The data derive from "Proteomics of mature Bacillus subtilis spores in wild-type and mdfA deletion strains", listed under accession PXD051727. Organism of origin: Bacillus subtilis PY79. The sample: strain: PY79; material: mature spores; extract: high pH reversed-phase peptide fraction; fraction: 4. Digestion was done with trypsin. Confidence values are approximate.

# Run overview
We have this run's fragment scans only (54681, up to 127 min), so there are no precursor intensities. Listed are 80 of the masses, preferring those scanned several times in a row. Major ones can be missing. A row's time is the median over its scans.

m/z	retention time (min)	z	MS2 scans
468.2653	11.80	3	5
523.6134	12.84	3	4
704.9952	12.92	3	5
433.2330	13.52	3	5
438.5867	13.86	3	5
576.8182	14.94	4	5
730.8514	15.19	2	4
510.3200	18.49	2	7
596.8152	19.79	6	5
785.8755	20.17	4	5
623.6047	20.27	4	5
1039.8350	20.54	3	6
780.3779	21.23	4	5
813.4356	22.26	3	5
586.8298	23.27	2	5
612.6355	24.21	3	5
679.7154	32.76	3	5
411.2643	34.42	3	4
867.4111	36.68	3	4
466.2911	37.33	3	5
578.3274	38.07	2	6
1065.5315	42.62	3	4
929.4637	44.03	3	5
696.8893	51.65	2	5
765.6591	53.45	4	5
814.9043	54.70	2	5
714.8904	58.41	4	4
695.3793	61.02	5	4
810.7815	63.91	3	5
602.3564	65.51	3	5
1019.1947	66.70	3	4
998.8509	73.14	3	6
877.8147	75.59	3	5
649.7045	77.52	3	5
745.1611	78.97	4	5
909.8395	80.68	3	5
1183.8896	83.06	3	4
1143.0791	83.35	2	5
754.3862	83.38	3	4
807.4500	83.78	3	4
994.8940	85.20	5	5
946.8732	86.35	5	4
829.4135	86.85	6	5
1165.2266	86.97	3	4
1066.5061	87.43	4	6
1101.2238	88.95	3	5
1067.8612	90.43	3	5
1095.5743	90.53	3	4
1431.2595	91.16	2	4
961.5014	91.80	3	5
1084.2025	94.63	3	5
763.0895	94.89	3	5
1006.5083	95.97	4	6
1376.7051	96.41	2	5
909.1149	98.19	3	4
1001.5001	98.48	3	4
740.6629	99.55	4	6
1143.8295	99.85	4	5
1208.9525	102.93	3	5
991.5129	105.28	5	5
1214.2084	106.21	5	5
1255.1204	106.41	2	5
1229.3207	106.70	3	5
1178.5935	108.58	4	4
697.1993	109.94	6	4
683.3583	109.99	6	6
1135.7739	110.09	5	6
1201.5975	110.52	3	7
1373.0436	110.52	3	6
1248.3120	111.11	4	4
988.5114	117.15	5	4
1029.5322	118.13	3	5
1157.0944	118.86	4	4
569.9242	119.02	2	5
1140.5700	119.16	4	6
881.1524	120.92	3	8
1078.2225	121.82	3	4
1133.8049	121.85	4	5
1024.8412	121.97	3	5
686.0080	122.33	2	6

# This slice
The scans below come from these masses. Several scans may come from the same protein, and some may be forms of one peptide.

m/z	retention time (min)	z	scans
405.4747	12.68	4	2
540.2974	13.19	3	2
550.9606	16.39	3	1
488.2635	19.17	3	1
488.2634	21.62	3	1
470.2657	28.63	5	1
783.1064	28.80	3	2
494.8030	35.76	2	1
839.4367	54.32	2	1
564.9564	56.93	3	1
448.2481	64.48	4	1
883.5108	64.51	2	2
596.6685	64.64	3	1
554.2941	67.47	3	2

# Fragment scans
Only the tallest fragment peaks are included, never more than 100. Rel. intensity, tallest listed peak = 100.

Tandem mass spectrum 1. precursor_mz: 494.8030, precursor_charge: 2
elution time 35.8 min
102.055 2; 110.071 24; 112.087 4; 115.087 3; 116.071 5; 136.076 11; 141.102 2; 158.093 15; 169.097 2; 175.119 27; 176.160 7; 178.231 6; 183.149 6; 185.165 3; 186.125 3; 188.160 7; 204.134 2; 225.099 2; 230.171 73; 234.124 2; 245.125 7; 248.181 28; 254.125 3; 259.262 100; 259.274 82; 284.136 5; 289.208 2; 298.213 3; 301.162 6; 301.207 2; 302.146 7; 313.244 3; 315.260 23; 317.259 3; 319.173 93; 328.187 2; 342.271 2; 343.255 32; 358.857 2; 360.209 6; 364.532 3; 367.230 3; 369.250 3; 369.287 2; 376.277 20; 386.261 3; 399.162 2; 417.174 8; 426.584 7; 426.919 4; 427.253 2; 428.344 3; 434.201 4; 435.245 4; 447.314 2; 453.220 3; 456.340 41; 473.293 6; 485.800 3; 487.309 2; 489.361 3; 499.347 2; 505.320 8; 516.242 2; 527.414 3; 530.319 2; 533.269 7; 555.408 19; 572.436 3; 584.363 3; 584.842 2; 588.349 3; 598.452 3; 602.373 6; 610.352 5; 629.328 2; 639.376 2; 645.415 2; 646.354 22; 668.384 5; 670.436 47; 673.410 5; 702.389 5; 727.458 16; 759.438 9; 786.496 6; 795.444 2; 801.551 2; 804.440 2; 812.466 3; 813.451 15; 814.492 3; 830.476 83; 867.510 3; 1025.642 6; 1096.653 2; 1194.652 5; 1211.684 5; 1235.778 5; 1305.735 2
Peptide call: (+229.16)-ILVDGSR
Match probability: 99%
Close rivals: none in contention
From: Small ribosomal subunit protein uS4 (rpsD, P21466)
Peak labels: 112.087 -> imm. R-NH3; 158.093 -> y1-NH3; 175.119 -> y1; 230.171 -> whole tag; 245.125 -> y2-NH3; 301.162 -> y3-H2O; 302.146 -> y3-NH3; 315.260 -> a1; 319.173 -> y3; 328.187 -> LVD internal; 343.255 -> b1; 417.174 -> y4-NH3; 428.344 -> a2; 434.201 -> y4; 456.340 -> b2; 485.800 -> prec-H2O++; 516.242 -> y5-NH3; 527.414 -> a3; 533.269 -> y5; 555.408 -> b3; 629.328 -> y6-NH3; 646.354 -> y6; 670.436 -> b4; 727.458 -> b5; 786.496 -> a6; 814.492 -> b6

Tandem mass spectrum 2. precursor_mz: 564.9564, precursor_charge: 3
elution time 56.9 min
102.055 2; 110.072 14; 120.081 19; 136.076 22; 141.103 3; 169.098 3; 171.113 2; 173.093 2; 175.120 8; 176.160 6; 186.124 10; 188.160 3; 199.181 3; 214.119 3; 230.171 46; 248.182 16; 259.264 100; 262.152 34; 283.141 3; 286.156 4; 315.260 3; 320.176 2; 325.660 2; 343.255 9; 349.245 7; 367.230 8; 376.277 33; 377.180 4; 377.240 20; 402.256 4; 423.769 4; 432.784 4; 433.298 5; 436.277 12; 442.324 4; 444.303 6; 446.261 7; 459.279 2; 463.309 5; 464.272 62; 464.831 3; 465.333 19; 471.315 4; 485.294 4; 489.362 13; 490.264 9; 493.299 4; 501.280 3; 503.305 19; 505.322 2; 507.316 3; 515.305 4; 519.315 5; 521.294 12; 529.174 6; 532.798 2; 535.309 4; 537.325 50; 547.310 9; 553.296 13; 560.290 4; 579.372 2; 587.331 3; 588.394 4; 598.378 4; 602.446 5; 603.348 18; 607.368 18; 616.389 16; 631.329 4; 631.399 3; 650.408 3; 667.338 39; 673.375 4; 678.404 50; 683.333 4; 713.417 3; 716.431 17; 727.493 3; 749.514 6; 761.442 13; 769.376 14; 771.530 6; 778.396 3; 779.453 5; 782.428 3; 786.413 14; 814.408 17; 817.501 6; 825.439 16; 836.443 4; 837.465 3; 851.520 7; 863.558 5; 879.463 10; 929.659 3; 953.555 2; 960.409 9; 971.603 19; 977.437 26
Peptide call: (+229.16)-HGENFM(+31.99)ILLDSR
Match probability: 90%
Close rivals: none in contention
From: Small ribosomal subunit protein uS4 (rpsD, P21466)
Peak labels: 102.055 -> imm. E; 110.072 -> imm. H; 120.081 -> imm. F; 175.120 -> y1; 230.171 -> whole tag; 262.152 -> y2; 325.660 -> b4-NH3++; 367.230 -> b1; 377.180 -> y3; 490.264 -> y4; 553.296 -> b3; 603.348 -> y5; 667.338 -> b4; 716.431 -> y6; 786.413 -> a5; 814.408 -> b5; 879.463 -> y7; 960.409 -> b6-NH3; 977.437 -> b6

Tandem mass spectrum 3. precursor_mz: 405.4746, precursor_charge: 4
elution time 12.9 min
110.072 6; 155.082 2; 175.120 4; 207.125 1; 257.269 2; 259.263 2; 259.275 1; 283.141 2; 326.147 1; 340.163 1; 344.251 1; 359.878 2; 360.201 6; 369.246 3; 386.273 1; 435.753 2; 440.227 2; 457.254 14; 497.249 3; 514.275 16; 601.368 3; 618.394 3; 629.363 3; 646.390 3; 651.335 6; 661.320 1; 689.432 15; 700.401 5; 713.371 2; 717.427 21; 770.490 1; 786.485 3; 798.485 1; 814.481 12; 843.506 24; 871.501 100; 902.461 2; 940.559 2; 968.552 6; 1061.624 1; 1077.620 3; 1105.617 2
Peptide call: (+229.16)-RPYAPGPHGPGQR
Match probability: 99%
Close rivals: none in contention
From: Small ribosomal subunit protein uS4 (rpsD, P21466)
Peak labels: 110.072 -> imm. H; 155.082 -> PG internal; 175.120 -> y1; 283.141 -> PGQ internal; 340.163 -> GPGQ internal; 360.201 -> y3; 386.273 -> b1; 440.227 -> y4-NH3; 457.254 -> y4; 497.249 -> y5-NH3; 514.275 -> y5; 618.394 -> a3; 629.363 -> b3-NH3; 646.390 -> b3; 651.335 -> y6; 689.432 -> a4; 700.401 -> b4-NH3; 717.427 -> b4; 786.485 -> a5; 814.481 -> b5; 843.506 -> a6; 871.501 -> b6; 902.461 -> y9; 940.559 -> a7; 968.552 -> b7; 1077.620 -> a8; 1105.617 -> b8

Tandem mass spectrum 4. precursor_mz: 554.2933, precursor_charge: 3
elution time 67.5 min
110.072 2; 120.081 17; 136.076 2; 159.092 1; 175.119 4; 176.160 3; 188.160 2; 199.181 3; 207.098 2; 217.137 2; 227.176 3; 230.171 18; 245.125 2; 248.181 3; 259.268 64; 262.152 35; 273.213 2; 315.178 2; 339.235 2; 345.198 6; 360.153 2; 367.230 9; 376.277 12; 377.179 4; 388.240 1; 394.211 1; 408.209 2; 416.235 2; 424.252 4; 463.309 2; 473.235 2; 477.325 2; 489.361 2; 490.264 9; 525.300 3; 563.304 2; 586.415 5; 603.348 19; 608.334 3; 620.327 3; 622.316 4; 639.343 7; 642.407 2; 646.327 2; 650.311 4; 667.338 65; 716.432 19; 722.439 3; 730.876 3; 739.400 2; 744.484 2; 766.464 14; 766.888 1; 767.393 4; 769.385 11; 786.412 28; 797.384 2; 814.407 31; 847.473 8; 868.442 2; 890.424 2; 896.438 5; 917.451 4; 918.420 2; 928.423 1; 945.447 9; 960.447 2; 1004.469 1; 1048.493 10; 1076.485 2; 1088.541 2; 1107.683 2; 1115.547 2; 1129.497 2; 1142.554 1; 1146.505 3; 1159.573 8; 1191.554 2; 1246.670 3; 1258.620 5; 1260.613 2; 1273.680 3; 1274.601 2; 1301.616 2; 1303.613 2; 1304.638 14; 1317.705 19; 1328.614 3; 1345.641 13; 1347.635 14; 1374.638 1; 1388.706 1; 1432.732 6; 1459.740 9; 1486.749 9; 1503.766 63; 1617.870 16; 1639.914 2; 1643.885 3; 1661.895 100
Relative to scan 2, the neutral mass is about 31.99 Da lighter. The peaks in common include scan 2's b4, b5, y1, y2, y3, y4, y5 and y6. Shifted by that mass: that scan's b6 to 945.447, y7 to 847.473.
Peptide call: (+229.16)-HGENFMILLDSR
Match probability: 99%
Close rivals: none in contention
From: Small ribosomal subunit protein uS4 (rpsD, P21466)
Peak labels: 110.072 -> imm. H; 120.081 -> imm. F; 175.119 -> y1; 230.171 -> whole tag; 245.125 -> y2-NH3; 262.152 -> y2; 339.235 -> a1; 360.153 -> y3-NH3; 367.230 -> b1; 377.179 -> y3; 424.252 -> b2; 490.264 -> y4; 525.300 -> a3; 603.348 -> y5; 639.343 -> a4; 650.311 -> b4-NH3; 667.338 -> b4; 716.432 -> y6; 786.412 -> a5; 797.384 -> b5-NH3; 814.407 -> b5; 847.473 -> y7; 917.451 -> a6; 928.423 -> b6-NH3; 945.447 -> b6; 1486.749 -> b11

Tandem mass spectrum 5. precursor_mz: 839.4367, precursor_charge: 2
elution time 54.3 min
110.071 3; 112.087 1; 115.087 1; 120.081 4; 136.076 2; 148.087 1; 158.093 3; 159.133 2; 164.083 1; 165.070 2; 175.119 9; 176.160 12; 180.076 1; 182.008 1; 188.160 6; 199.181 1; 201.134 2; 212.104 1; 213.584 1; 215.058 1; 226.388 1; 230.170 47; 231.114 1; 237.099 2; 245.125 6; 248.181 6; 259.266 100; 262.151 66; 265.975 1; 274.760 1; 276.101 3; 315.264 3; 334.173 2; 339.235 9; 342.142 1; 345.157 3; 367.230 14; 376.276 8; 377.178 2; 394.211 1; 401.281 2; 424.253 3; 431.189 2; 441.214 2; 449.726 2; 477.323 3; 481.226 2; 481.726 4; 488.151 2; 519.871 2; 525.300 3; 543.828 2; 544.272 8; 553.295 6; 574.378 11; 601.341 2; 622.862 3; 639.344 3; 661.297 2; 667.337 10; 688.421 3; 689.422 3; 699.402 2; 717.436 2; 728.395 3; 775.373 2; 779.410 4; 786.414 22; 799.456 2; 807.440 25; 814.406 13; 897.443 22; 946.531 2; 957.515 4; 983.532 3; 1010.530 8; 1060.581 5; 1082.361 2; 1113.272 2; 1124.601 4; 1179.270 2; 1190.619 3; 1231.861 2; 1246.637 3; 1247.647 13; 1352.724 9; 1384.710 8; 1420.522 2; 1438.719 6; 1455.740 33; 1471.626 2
Peptide call: (+229.16)-HGENFM(+15.99)ILLDSR selected as M+1
Match probability: 99%
Close rivals: none in contention
From: Small ribosomal subunit protein uS4 (rpsD, P21466)
Peak labels: 110.071 -> imm. H; 112.087 -> imm. R-NH3; 120.081 -> imm. F; 158.093 -> y1-NH3; 175.119 -> y1; 230.170 -> whole tag; 245.125 -> y2-NH3; 262.151 -> y2; 339.235 -> a1; 367.230 -> b1; 377.178 -> y3; 424.253 -> b2; 481.226 -> b6++; 481.726 -> b6++ 13C; 525.300 -> a3; 553.295 -> b3; 639.344 -> a4; 667.337 -> b4; 699.402 -> y6-NH3; 786.414 -> a5; 814.406 -> b5; 897.443 -> b6-CH4SO; 946.531 -> y8-CH4SO; 1010.530 -> y8; 1060.581 -> y9-CH4SO; 1246.637 -> y11-CH4SO; 1247.647 -> y11-CH4SO 13C

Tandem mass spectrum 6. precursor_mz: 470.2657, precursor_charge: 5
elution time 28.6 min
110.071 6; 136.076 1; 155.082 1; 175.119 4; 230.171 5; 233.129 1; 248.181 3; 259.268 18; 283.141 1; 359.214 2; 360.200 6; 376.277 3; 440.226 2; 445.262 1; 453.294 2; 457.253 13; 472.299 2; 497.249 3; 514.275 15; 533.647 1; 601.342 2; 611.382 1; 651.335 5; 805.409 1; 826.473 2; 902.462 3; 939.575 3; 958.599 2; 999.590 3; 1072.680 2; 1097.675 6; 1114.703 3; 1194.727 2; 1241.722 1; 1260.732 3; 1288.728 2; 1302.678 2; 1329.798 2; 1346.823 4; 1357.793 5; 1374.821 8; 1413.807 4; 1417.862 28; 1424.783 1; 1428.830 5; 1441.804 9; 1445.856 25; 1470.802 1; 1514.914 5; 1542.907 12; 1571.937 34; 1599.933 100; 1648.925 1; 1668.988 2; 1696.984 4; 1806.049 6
Relative to scan 3, this peptide measures about 728.42 Da heavier. Shared peaks include scan 3's y1, y3, y4, y5, y6 and y9. Shifted by that mass: scan 3's b1 to 1114.703 (b5 here), b3 to 1374.821 (b7 here), b4 to 1445.856 (b8 here), b5 to 1542.907 (b9 here), b6 to 1599.933 (b10 here).
Peptide call: (+229.16)-ELEK(+229.16)RPYAPGPHGPGQR
Match probability: 99%
Close rivals: none in contention
From: Small ribosomal subunit protein uS4 (rpsD, P21466)
Peak labels: 110.071 -> imm. H; 136.076 -> imm. Y; 155.082 -> PG internal; 175.119 -> y1; 230.171 -> whole tag; 283.141 -> PGQ internal; 359.214 -> b1; 360.200 -> y3; 440.226 -> y4-NH3; 457.253 -> y4; 472.299 -> b2; 497.249 -> y5-NH3; 514.275 -> y5; 601.342 -> b3; 651.335 -> y6; 805.409 -> y8; 902.462 -> y9; 958.599 -> b4; 1097.675 -> b5-NH3; 1114.703 -> b5; 1194.727 -> b6-NH3; 1346.823 -> a7; 1357.793 -> b7-NH3; 1374.821 -> b7; 1417.862 -> a8; 1428.830 -> b8-NH3; 1445.856 -> b8; 1514.914 -> a9; 1542.907 -> b9; 1571.937 -> a10; 1599.933 -> b10; 1668.988 -> a11; 1696.984 -> b11

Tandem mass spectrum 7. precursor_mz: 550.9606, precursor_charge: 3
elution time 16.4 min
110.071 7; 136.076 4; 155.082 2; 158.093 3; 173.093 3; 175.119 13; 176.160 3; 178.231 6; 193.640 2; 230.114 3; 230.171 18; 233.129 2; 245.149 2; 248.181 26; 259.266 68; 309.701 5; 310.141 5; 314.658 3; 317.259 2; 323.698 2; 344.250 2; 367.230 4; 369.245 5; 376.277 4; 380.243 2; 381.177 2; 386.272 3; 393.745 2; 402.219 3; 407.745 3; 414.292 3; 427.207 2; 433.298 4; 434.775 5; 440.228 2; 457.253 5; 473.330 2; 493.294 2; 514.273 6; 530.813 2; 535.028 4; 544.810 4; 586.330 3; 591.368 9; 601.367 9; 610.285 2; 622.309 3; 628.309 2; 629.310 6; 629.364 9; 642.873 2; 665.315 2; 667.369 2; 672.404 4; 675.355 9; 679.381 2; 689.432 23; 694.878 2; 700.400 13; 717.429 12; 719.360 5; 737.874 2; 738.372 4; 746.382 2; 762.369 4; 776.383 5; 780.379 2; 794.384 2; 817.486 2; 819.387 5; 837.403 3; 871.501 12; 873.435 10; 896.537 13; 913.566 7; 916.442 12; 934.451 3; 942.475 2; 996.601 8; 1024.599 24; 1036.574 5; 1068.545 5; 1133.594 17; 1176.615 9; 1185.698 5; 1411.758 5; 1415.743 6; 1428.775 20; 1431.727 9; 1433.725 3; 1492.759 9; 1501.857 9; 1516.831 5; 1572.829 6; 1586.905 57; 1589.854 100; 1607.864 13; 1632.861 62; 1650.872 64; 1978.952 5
Peptide call: (+229.16)-RPYAPGQ(+0.98)HGPGQR
Match probability: 85%
Close rivals: none in contention
From: a variant or close relative of Small ribosomal subunit protein uS4 (rpsD, P21466)
Peak labels: 110.071 -> imm. H; 136.076 -> imm. Y; 158.093 -> y1-NH3; 175.119 -> y1; 193.640 -> b1++; 230.171 -> whole tag; 323.698 -> b3++; 386.272 -> b1; 407.745 -> b5++; 440.228 -> y4-NH3; 457.253 -> y4; 514.273 -> y5; 629.364 -> b3-NH3; 689.432 -> a4; 700.400 -> b4-NH3; 717.429 -> b4; 780.379 -> y7; 837.403 -> y8; 871.501 -> b6; 934.451 -> y9; 1176.615 -> b9-H2O; 1650.872 -> prec

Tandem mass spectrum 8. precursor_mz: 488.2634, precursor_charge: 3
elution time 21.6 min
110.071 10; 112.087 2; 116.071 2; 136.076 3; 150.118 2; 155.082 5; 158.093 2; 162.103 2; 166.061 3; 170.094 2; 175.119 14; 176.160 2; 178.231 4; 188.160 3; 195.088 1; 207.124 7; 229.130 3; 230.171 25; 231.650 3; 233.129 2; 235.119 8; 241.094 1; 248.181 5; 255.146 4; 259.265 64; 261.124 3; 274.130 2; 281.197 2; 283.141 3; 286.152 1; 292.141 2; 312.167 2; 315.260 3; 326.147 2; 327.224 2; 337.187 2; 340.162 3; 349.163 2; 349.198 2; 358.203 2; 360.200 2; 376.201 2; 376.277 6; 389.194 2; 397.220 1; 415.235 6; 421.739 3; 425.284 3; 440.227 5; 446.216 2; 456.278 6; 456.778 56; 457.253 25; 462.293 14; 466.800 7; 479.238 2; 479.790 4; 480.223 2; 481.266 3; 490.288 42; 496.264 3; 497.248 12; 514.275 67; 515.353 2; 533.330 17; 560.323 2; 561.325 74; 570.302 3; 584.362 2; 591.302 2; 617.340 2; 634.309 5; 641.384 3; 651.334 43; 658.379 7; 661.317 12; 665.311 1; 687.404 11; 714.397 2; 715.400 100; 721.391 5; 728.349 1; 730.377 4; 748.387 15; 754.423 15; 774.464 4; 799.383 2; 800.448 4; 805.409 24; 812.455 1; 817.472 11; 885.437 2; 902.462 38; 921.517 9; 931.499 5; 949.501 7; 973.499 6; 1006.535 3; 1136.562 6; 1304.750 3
Against scan 3, the neutral mass is about 156.10 Da lighter. The peaks in common include that scan's y1, y3, y4, y5, y6 and y9. Moved by the same mass: that scan's b3 to 490.288 (b2 here), b4 to 561.325 (b3 here), b5 to 658.379 (b4 here), b6 to 715.400 (b5 here), b7 to 812.455 (b6 here).
Peptide call: (+229.16)-PYAPGPHGPGQR
Match probability: 99%
Close rivals: none in contention
From: Small ribosomal subunit protein uS4 (rpsD, P21466)
Peak labels: 110.071 -> imm. H; 112.087 -> imm. R-NH3; 136.076 -> imm. Y; 155.082 -> PG internal; 158.093 -> y1-NH3; 175.119 -> y1; 195.088 -> HG internal; 207.124 -> PH-CO internal; 229.130 -> y4++; 230.171 -> whole tag; 235.119 -> PH internal; 283.141 -> PGQ internal; 286.152 -> y2-NH3; 292.141 -> GPH internal; 327.224 -> b1; 340.162 -> GPGQ internal; 349.163 -> GPHG internal; 360.200 -> y3; 389.194 -> PGPH internal; 440.227 -> y4-NH3; 446.216 -> PGPHG internal; 457.253 -> y4; 462.293 -> a2; 490.288 -> b2; 497.248 -> y5-NH3; 514.275 -> y5; 533.330 -> a3; 561.325 -> b3; 634.309 -> y6-NH3; 651.334 -> y6; 658.379 -> b4; 687.404 -> a5; 715.400 -> b5; 748.387 -> y7; 805.409 -> y8; 812.455 -> b6; 885.437 -> y9-NH3; 902.462 -> y9; 931.499 -> b7-H2O; 973.499 -> y10; 1006.535 -> b8; 1136.562 -> y11

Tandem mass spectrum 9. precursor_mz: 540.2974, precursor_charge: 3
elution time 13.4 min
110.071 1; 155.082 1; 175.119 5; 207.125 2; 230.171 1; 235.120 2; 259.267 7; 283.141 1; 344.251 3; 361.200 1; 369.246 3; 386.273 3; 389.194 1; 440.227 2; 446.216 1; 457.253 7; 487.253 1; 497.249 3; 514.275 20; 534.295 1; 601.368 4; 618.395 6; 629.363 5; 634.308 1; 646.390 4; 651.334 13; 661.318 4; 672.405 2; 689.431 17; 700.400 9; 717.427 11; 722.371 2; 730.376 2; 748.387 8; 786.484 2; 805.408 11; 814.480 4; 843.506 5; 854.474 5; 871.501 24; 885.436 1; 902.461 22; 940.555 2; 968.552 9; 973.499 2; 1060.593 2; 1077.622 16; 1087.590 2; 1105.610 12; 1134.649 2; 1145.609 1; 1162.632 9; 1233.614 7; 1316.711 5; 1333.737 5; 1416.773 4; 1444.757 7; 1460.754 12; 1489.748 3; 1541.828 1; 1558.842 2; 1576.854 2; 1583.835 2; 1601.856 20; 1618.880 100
Same neutral mass as scan 3, at another charge. Shared peaks include that scan's b6, b7, b8, y1, y4, y5, y6 and y9.
Peptide call: (+229.16)-RPYAPGPHGPGQR
Match probability: 99%
Close rivals: none in contention
From: Small ribosomal subunit protein uS4 (rpsD, P21466)
Peak labels: 110.071 -> imm. H; 155.082 -> PG internal; 175.119 -> y1; 207.125 -> PH-CO internal; 230.171 -> whole tag; 235.120 -> PH internal; 283.141 -> PGQ internal; 386.273 -> b1; 389.194 -> PGPH internal; 440.227 -> y4-NH3; 446.216 -> PGPHG internal; 457.253 -> y4; 487.253 -> y10++; 497.249 -> y5-NH3; 514.275 -> y5; 534.295 -> prec-H2O+++; 618.395 -> a3; 629.363 -> b3-NH3; 634.308 -> y6-NH3; 646.390 -> b3; 651.334 -> y6; 689.431 -> a4; 700.400 -> b4-NH3; 717.427 -> b4; 748.387 -> y7; 786.484 -> a5; 805.408 -> y8; 814.480 -> b5; 843.506 -> a6; 854.474 -> b6-NH3; 871.501 -> b6; 885.436 -> y9-NH3; 902.461 -> y9; 940.555 -> a7; 968.552 -> b7; 973.499 -> y10; 1077.622 -> a8; 1105.610 -> b8; 1145.609 -> b9-NH3; 1162.632 -> b9; 1233.614 -> y12; 1316.711 -> b11; 1416.773 -> a12; 1444.757 -> b12; 1618.880 -> prec

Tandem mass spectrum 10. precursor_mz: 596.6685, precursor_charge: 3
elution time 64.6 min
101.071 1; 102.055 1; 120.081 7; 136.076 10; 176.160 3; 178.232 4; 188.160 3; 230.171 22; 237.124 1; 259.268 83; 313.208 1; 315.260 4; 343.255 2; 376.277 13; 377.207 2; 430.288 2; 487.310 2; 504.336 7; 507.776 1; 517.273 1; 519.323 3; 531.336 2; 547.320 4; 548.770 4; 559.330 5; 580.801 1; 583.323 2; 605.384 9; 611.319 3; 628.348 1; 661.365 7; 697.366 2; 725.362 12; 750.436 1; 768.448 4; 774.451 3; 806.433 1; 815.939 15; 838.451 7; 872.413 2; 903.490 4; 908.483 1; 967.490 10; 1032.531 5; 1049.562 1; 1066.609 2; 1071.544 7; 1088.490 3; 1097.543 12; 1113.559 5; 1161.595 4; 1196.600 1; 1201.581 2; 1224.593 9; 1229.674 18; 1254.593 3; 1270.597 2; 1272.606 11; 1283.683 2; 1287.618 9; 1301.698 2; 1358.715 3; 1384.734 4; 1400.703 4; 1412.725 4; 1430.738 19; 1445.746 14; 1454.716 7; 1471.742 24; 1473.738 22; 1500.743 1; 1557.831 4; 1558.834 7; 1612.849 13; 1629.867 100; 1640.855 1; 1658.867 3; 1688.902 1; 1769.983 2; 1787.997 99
Peptide call: (+229.16)-LSEYGLQLQEK(+229.16) plus a sodium ion in place of a proton (+21.982 Da), site not determined
Match probability: 25%
Close rivals: (+229.16)-LSEYGLQLEQK(+229.16) and a sodium ion in place of a proton (+21.982 Da), position not fixed by the fragments [15%]
The peaks leave doubt about the order of one residue pair.
From: Small ribosomal subunit protein uS4 (rpsD, P21466), if the peptide is right
Peak labels, assuming the first: 101.071 -> imm. Q; 102.055 -> imm. E; 136.076 -> imm. Y; 230.171 -> whole tag; 315.260 -> a1; 343.255 -> b1; 376.277 -> y1; 430.288 -> b2; 531.336 -> a3; 559.330 -> b3; 750.436 -> y4-H2O; 768.448 -> y4; 1066.609 -> y7; 1229.674 -> y8; 1358.715 -> y9; 1384.734 -> a10; 1412.725 -> b10; 1445.746 -> y10; 1787.997 -> prec

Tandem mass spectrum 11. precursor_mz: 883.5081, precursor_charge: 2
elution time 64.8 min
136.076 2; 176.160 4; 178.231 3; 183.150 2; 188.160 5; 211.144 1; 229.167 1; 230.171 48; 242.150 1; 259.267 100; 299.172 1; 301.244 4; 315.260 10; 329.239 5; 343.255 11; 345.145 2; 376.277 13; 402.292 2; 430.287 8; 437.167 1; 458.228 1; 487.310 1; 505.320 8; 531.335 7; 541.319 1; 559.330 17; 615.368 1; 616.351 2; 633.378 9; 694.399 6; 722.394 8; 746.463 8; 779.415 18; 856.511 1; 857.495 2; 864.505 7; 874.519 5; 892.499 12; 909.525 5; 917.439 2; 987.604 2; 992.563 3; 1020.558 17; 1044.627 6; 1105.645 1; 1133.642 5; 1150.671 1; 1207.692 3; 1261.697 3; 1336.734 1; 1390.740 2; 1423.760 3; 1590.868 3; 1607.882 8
Peptide call: (+229.16)-LSEYGLQLQEK(+229.16)
Match probability: 99%
Close rivals: none in contention
From: Small ribosomal subunit protein uS4 (rpsD, P21466)
Peak labels: 136.076 -> imm. Y; 230.171 -> whole tag; 242.150 -> LQ internal; 299.172 -> GLQ internal; 315.260 -> a1; 343.255 -> b1; 376.277 -> y1; 402.292 -> a2; 430.287 -> b2; 437.167 -> SEYG internal; 487.310 -> y2-H2O; 505.320 -> y2; 531.335 -> a3; 541.319 -> b3-H2O; 559.330 -> b3; 615.368 -> y3-H2O; 616.351 -> y3-NH3; 633.378 -> y3; 694.399 -> a4; 722.394 -> b4; 746.463 -> y4; 779.415 -> b5; 856.511 -> y5-H2O; 857.495 -> y5-NH3; 864.505 -> a6; 874.519 -> y5; 892.499 -> b6; 987.604 -> y6; 992.563 -> a7; 1020.558 -> b7; 1044.627 -> y7; 1105.645 -> a8; 1133.642 -> b8; 1207.692 -> y8; 1261.697 -> b9; 1336.734 -> y9; 1390.740 -> b10; 1423.760 -> y10

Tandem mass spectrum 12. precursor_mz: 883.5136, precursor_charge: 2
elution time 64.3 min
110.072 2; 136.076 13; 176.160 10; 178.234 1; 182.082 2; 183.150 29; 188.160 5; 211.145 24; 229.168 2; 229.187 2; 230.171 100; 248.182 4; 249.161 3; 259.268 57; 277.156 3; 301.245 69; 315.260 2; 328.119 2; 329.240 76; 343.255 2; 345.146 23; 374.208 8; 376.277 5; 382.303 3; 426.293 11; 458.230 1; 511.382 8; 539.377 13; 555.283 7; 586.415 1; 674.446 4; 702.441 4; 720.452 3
Peptide call: (+229.16)-LSEYGLQLQEK(+229.16)
Match probability: 60%
Close rivals: none in contention
From: Small ribosomal subunit protein uS4 (rpsD, P21466), if the peptide is right
Peak labels: 136.076 -> imm. Y; 230.171 -> whole tag; 315.260 -> a1; 343.255 -> b1; 376.277 -> y1

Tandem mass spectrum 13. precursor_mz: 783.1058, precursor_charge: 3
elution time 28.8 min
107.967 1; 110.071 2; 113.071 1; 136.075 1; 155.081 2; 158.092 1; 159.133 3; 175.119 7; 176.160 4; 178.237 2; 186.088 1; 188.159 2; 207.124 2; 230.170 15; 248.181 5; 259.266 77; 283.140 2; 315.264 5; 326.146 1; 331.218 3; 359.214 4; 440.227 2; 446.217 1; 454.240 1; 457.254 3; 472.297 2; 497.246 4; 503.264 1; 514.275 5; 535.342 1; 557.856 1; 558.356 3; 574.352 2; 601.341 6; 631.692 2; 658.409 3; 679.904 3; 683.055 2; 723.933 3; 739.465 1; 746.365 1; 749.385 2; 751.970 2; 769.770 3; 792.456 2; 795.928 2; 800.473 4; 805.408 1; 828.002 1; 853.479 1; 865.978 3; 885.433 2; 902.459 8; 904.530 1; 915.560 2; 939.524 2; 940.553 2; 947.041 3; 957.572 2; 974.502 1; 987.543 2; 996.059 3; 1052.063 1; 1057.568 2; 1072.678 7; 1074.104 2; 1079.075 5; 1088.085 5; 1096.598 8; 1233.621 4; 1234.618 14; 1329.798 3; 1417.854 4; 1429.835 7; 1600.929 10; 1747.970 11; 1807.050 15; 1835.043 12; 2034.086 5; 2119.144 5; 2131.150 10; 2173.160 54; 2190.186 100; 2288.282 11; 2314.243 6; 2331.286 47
Same neutral mass as scan 6, at another charge and at about the same time. Shared peaks include that scan's b1, b2, b3, y1, y4, y5, y8 and y9.
Peptide call: (+229.16)-ELEK(+229.16)RPYAPGPHGPGQR
Match probability: 99%
Close rivals: none in contention
From: Small ribosomal subunit protein uS4 (rpsD, P21466)
Peak labels: 110.071 -> imm. H; 136.075 -> imm. Y; 158.092 -> y1-NH3; 175.119 -> y1; 230.170 -> whole tag; 331.218 -> a1; 359.214 -> b1; 440.227 -> y4-NH3; 457.254 -> y4; 472.297 -> b2; 497.246 -> y5-NH3; 514.275 -> y5; 557.856 -> b5++; 601.341 -> b3; 800.473 -> b10++; 805.408 -> y8; 885.433 -> y9-NH3; 902.459 -> y9; 1233.621 -> y12; 2173.160 -> b16

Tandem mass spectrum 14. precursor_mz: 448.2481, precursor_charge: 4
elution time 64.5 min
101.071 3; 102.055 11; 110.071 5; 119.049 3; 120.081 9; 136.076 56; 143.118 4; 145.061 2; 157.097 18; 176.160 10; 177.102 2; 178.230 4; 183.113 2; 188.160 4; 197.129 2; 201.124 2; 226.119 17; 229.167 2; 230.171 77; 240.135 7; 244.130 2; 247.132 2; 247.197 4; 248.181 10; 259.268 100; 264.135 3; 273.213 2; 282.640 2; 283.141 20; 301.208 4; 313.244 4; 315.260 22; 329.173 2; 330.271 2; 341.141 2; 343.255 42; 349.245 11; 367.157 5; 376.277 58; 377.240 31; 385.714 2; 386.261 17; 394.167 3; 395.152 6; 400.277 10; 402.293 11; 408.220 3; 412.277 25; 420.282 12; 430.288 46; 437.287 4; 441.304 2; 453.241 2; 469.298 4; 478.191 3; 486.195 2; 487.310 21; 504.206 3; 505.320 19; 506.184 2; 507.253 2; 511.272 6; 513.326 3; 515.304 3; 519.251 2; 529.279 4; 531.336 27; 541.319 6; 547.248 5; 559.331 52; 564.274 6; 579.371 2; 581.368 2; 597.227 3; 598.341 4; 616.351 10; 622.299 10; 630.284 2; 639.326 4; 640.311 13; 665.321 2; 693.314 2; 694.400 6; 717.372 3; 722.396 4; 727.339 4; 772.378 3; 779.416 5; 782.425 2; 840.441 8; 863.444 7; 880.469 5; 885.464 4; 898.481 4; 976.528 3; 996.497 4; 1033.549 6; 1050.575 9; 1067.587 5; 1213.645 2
Compared with scan 11, the neutral mass is about 23.96 Da heavier. Recurring here: that scan's b1, b2, b3, b4, b5 and y1. Shifted by that mass: scan 11's y2 to 529.279, y5 to 898.481.
Peptide call: (+229.16)-LSEYGLQLQEK(+229.16), carrying an aluminium ion in place of three protons (+23.958 Da) at an undetermined site
Match probability: 90%
Close rivals: none in contention
From: Small ribosomal subunit protein uS4 (rpsD, P21466)
Peak labels: 101.071 -> imm. Q; 102.055 -> imm. E; 136.076 -> imm. Y; 230.171 -> whole tag; 315.260 -> a1; 329.173 -> y3++; 343.255 -> b1; 376.277 -> y1; 385.714 -> y4++; 395.152 -> LQE(+23.96) internal; 402.293 -> a2; 412.277 -> b2-H2O; 430.288 -> b2; 511.272 -> y2-H2O; 529.279 -> y2; 531.336 -> a3; 541.319 -> b3-H2O; 559.331 -> b3; 639.326 -> y3-H2O; 640.311 -> y3-NH3; 694.400 -> a4; 722.396 -> b4; 779.416 -> b5; 880.469 -> y5-H2O; 898.481 -> y5; 1050.575 -> y7-H2O; 1213.645 -> y8-H2O

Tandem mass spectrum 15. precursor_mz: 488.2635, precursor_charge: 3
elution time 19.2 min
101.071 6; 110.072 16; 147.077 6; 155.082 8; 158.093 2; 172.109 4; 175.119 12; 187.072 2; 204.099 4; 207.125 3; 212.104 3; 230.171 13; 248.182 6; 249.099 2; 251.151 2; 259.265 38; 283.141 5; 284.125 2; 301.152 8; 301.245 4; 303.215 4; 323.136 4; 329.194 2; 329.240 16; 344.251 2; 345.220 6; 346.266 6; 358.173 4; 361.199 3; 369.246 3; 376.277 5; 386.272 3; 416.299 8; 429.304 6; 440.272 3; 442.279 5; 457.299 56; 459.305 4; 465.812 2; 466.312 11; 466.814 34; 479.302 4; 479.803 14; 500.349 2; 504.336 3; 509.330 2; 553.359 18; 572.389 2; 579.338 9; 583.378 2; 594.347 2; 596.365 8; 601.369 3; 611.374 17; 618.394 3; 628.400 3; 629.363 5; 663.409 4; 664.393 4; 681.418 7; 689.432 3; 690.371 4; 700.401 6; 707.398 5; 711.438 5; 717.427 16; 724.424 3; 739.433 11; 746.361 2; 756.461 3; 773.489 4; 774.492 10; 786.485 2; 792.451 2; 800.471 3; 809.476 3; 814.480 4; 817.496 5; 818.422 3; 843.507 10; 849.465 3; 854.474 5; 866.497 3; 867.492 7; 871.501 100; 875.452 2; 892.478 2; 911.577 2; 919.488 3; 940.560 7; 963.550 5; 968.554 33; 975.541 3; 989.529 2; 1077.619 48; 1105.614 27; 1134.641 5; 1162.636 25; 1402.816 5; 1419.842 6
Against scan 3, the neutral mass is about 156.10 Da lighter. The peaks in common include that scan's b1, b4, b5, b6, b7 and b8. Moved by the same mass: that scan's y3 to 204.099 (y2 here), y4 to 301.152 (y3 here), y5 to 358.173 (y4 here), y9 to 746.361 (y8 here).
Peptide call: (+229.16)-RPYAPGPHGPGQ
Match probability: 99%
Close rivals: none in contention
From: Small ribosomal subunit protein uS4 (rpsD, P21466)
Peak labels: 101.071 -> imm. Q; 110.072 -> imm. H; 147.077 -> y1; 187.072 -> y2-NH3; 204.099 -> y2; 212.104 -> GPG internal; 230.171 -> whole tag; 283.141 -> y3-H2O; 284.125 -> y3-NH3; 301.152 -> y3; 358.173 -> y4; 386.272 -> b1; 618.394 -> a3; 629.363 -> b3-NH3; 689.432 -> a4; 700.401 -> b4-NH3; 717.427 -> b4; 746.361 -> y8; 786.485 -> a5; 814.480 -> b5; 843.507 -> a6; 854.474 -> b6-NH3; 871.501 -> b6; 940.560 -> a7; 968.554 -> b7; 1077.619 -> a8; 1105.614 -> b8; 1134.641 -> a9; 1162.636 -> b9

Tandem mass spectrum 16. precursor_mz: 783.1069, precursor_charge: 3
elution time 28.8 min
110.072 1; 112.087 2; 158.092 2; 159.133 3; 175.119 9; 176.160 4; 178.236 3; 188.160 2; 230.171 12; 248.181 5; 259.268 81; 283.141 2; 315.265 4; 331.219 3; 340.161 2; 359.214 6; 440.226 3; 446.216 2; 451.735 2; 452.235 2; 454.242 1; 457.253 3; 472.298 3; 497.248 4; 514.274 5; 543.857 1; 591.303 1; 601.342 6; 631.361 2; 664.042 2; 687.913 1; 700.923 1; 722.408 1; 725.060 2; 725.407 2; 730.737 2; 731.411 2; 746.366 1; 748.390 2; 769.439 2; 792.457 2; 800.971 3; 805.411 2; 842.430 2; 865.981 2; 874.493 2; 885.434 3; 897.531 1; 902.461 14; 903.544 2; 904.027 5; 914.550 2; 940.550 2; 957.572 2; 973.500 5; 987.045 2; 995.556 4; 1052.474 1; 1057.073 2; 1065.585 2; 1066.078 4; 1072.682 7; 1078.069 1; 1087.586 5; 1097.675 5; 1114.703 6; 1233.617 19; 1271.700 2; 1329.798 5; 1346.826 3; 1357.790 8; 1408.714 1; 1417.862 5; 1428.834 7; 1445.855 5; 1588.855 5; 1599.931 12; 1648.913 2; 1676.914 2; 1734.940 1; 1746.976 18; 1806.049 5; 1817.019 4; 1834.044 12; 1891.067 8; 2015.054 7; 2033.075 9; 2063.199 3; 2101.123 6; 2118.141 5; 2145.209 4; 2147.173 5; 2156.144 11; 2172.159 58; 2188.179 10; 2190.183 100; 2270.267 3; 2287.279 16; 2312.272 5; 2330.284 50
Same precursor as scan 13 and at about the same time. Recurring here: scan 13's b2, b3, y1, y4, y5, y8, y9 and y12.
Peptide call: (+229.16)-ELEK(+229.16)RPYAPGPHGPGQR
Match probability: 99%
Close rivals: none in contention
From: Small ribosomal subunit protein uS4 (rpsD, P21466)
Peak labels: 110.072 -> imm. H; 112.087 -> imm. R-NH3; 158.092 -> y1-NH3; 175.119 -> y1; 230.171 -> whole tag; 283.141 -> PGQ internal; 331.219 -> a1; 340.161 -> GPGQ internal; 359.214 -> b1; 440.226 -> y4-NH3; 446.216 -> PGPHG internal; 451.735 -> y9++; 457.253 -> y4; 472.298 -> b2; 497.248 -> y5-NH3; 514.274 -> y5; 601.342 -> b3; 687.913 -> b7++; 748.390 -> y7; 805.411 -> y8; 885.434 -> y9-NH3; 902.461 -> y9; 973.500 -> y10; 1097.675 -> b5-NH3; 1114.703 -> b5; 1233.617 -> y12; 1357.790 -> b7-NH3; 1417.862 -> a8; 1428.834 -> b8-NH3; 1445.855 -> b8; 1599.931 -> b10; 1746.976 -> y14; 1806.049 -> a12; 1817.019 -> b12-NH3; 1834.044 -> b12; 1891.067 -> b13

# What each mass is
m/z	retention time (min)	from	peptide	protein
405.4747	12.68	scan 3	(+229.16)-RPYAPGPHGPGQR	rpsD
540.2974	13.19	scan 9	(+229.16)-RPYAPGPHGPGQR	rpsD
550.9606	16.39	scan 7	(+229.16)-RPYAPGQ(+0.98)HGPGQR	a variant or close relative of rpsD
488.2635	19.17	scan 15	(+229.16)-RPYAPGPHGPGQ	rpsD
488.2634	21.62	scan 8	(+229.16)-PYAPGPHGPGQR	rpsD
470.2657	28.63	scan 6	(+229.16)-ELEK(+229.16)RPYAPGPHGPGQR	rpsD
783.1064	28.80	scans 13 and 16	(+229.16)-ELEK(+229.16)RPYAPGPHGPGQR	rpsD
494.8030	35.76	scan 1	(+229.16)-ILVDGSR	rpsD
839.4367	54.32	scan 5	(+229.16)-HGENFM(+15.99)ILLDSR selected as M+1	rpsD
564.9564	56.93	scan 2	(+229.16)-HGENFM(+31.99)ILLDSR	rpsD
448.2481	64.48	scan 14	(+229.16)-LSEYGLQLQEK(+229.16) + an aluminium ion in place of three protons (+23.958 Da) (site open)	rpsD
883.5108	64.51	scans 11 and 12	(+229.16)-LSEYGLQLQEK(+229.16)	rpsD
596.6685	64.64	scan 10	(+229.16)-LSEYGLQLQEK(+229.16), carrying a sodium ion in place of a proton (+21.982 Da) at an undetermined site (only a guess)	rpsD, if the peptide is right
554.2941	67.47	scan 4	(+229.16)-HGENFMILLDSR	rpsD

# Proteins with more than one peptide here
- Scans 1, 2, 3, 4, 5, 6, 7, 8, 9, 11, 13, 14, 15 and 16: 8 peptides of Small ribosomal subunit protein uS4 (rpsD, P21466) or of its close relatives. Scans 10 and 12 may belong here too.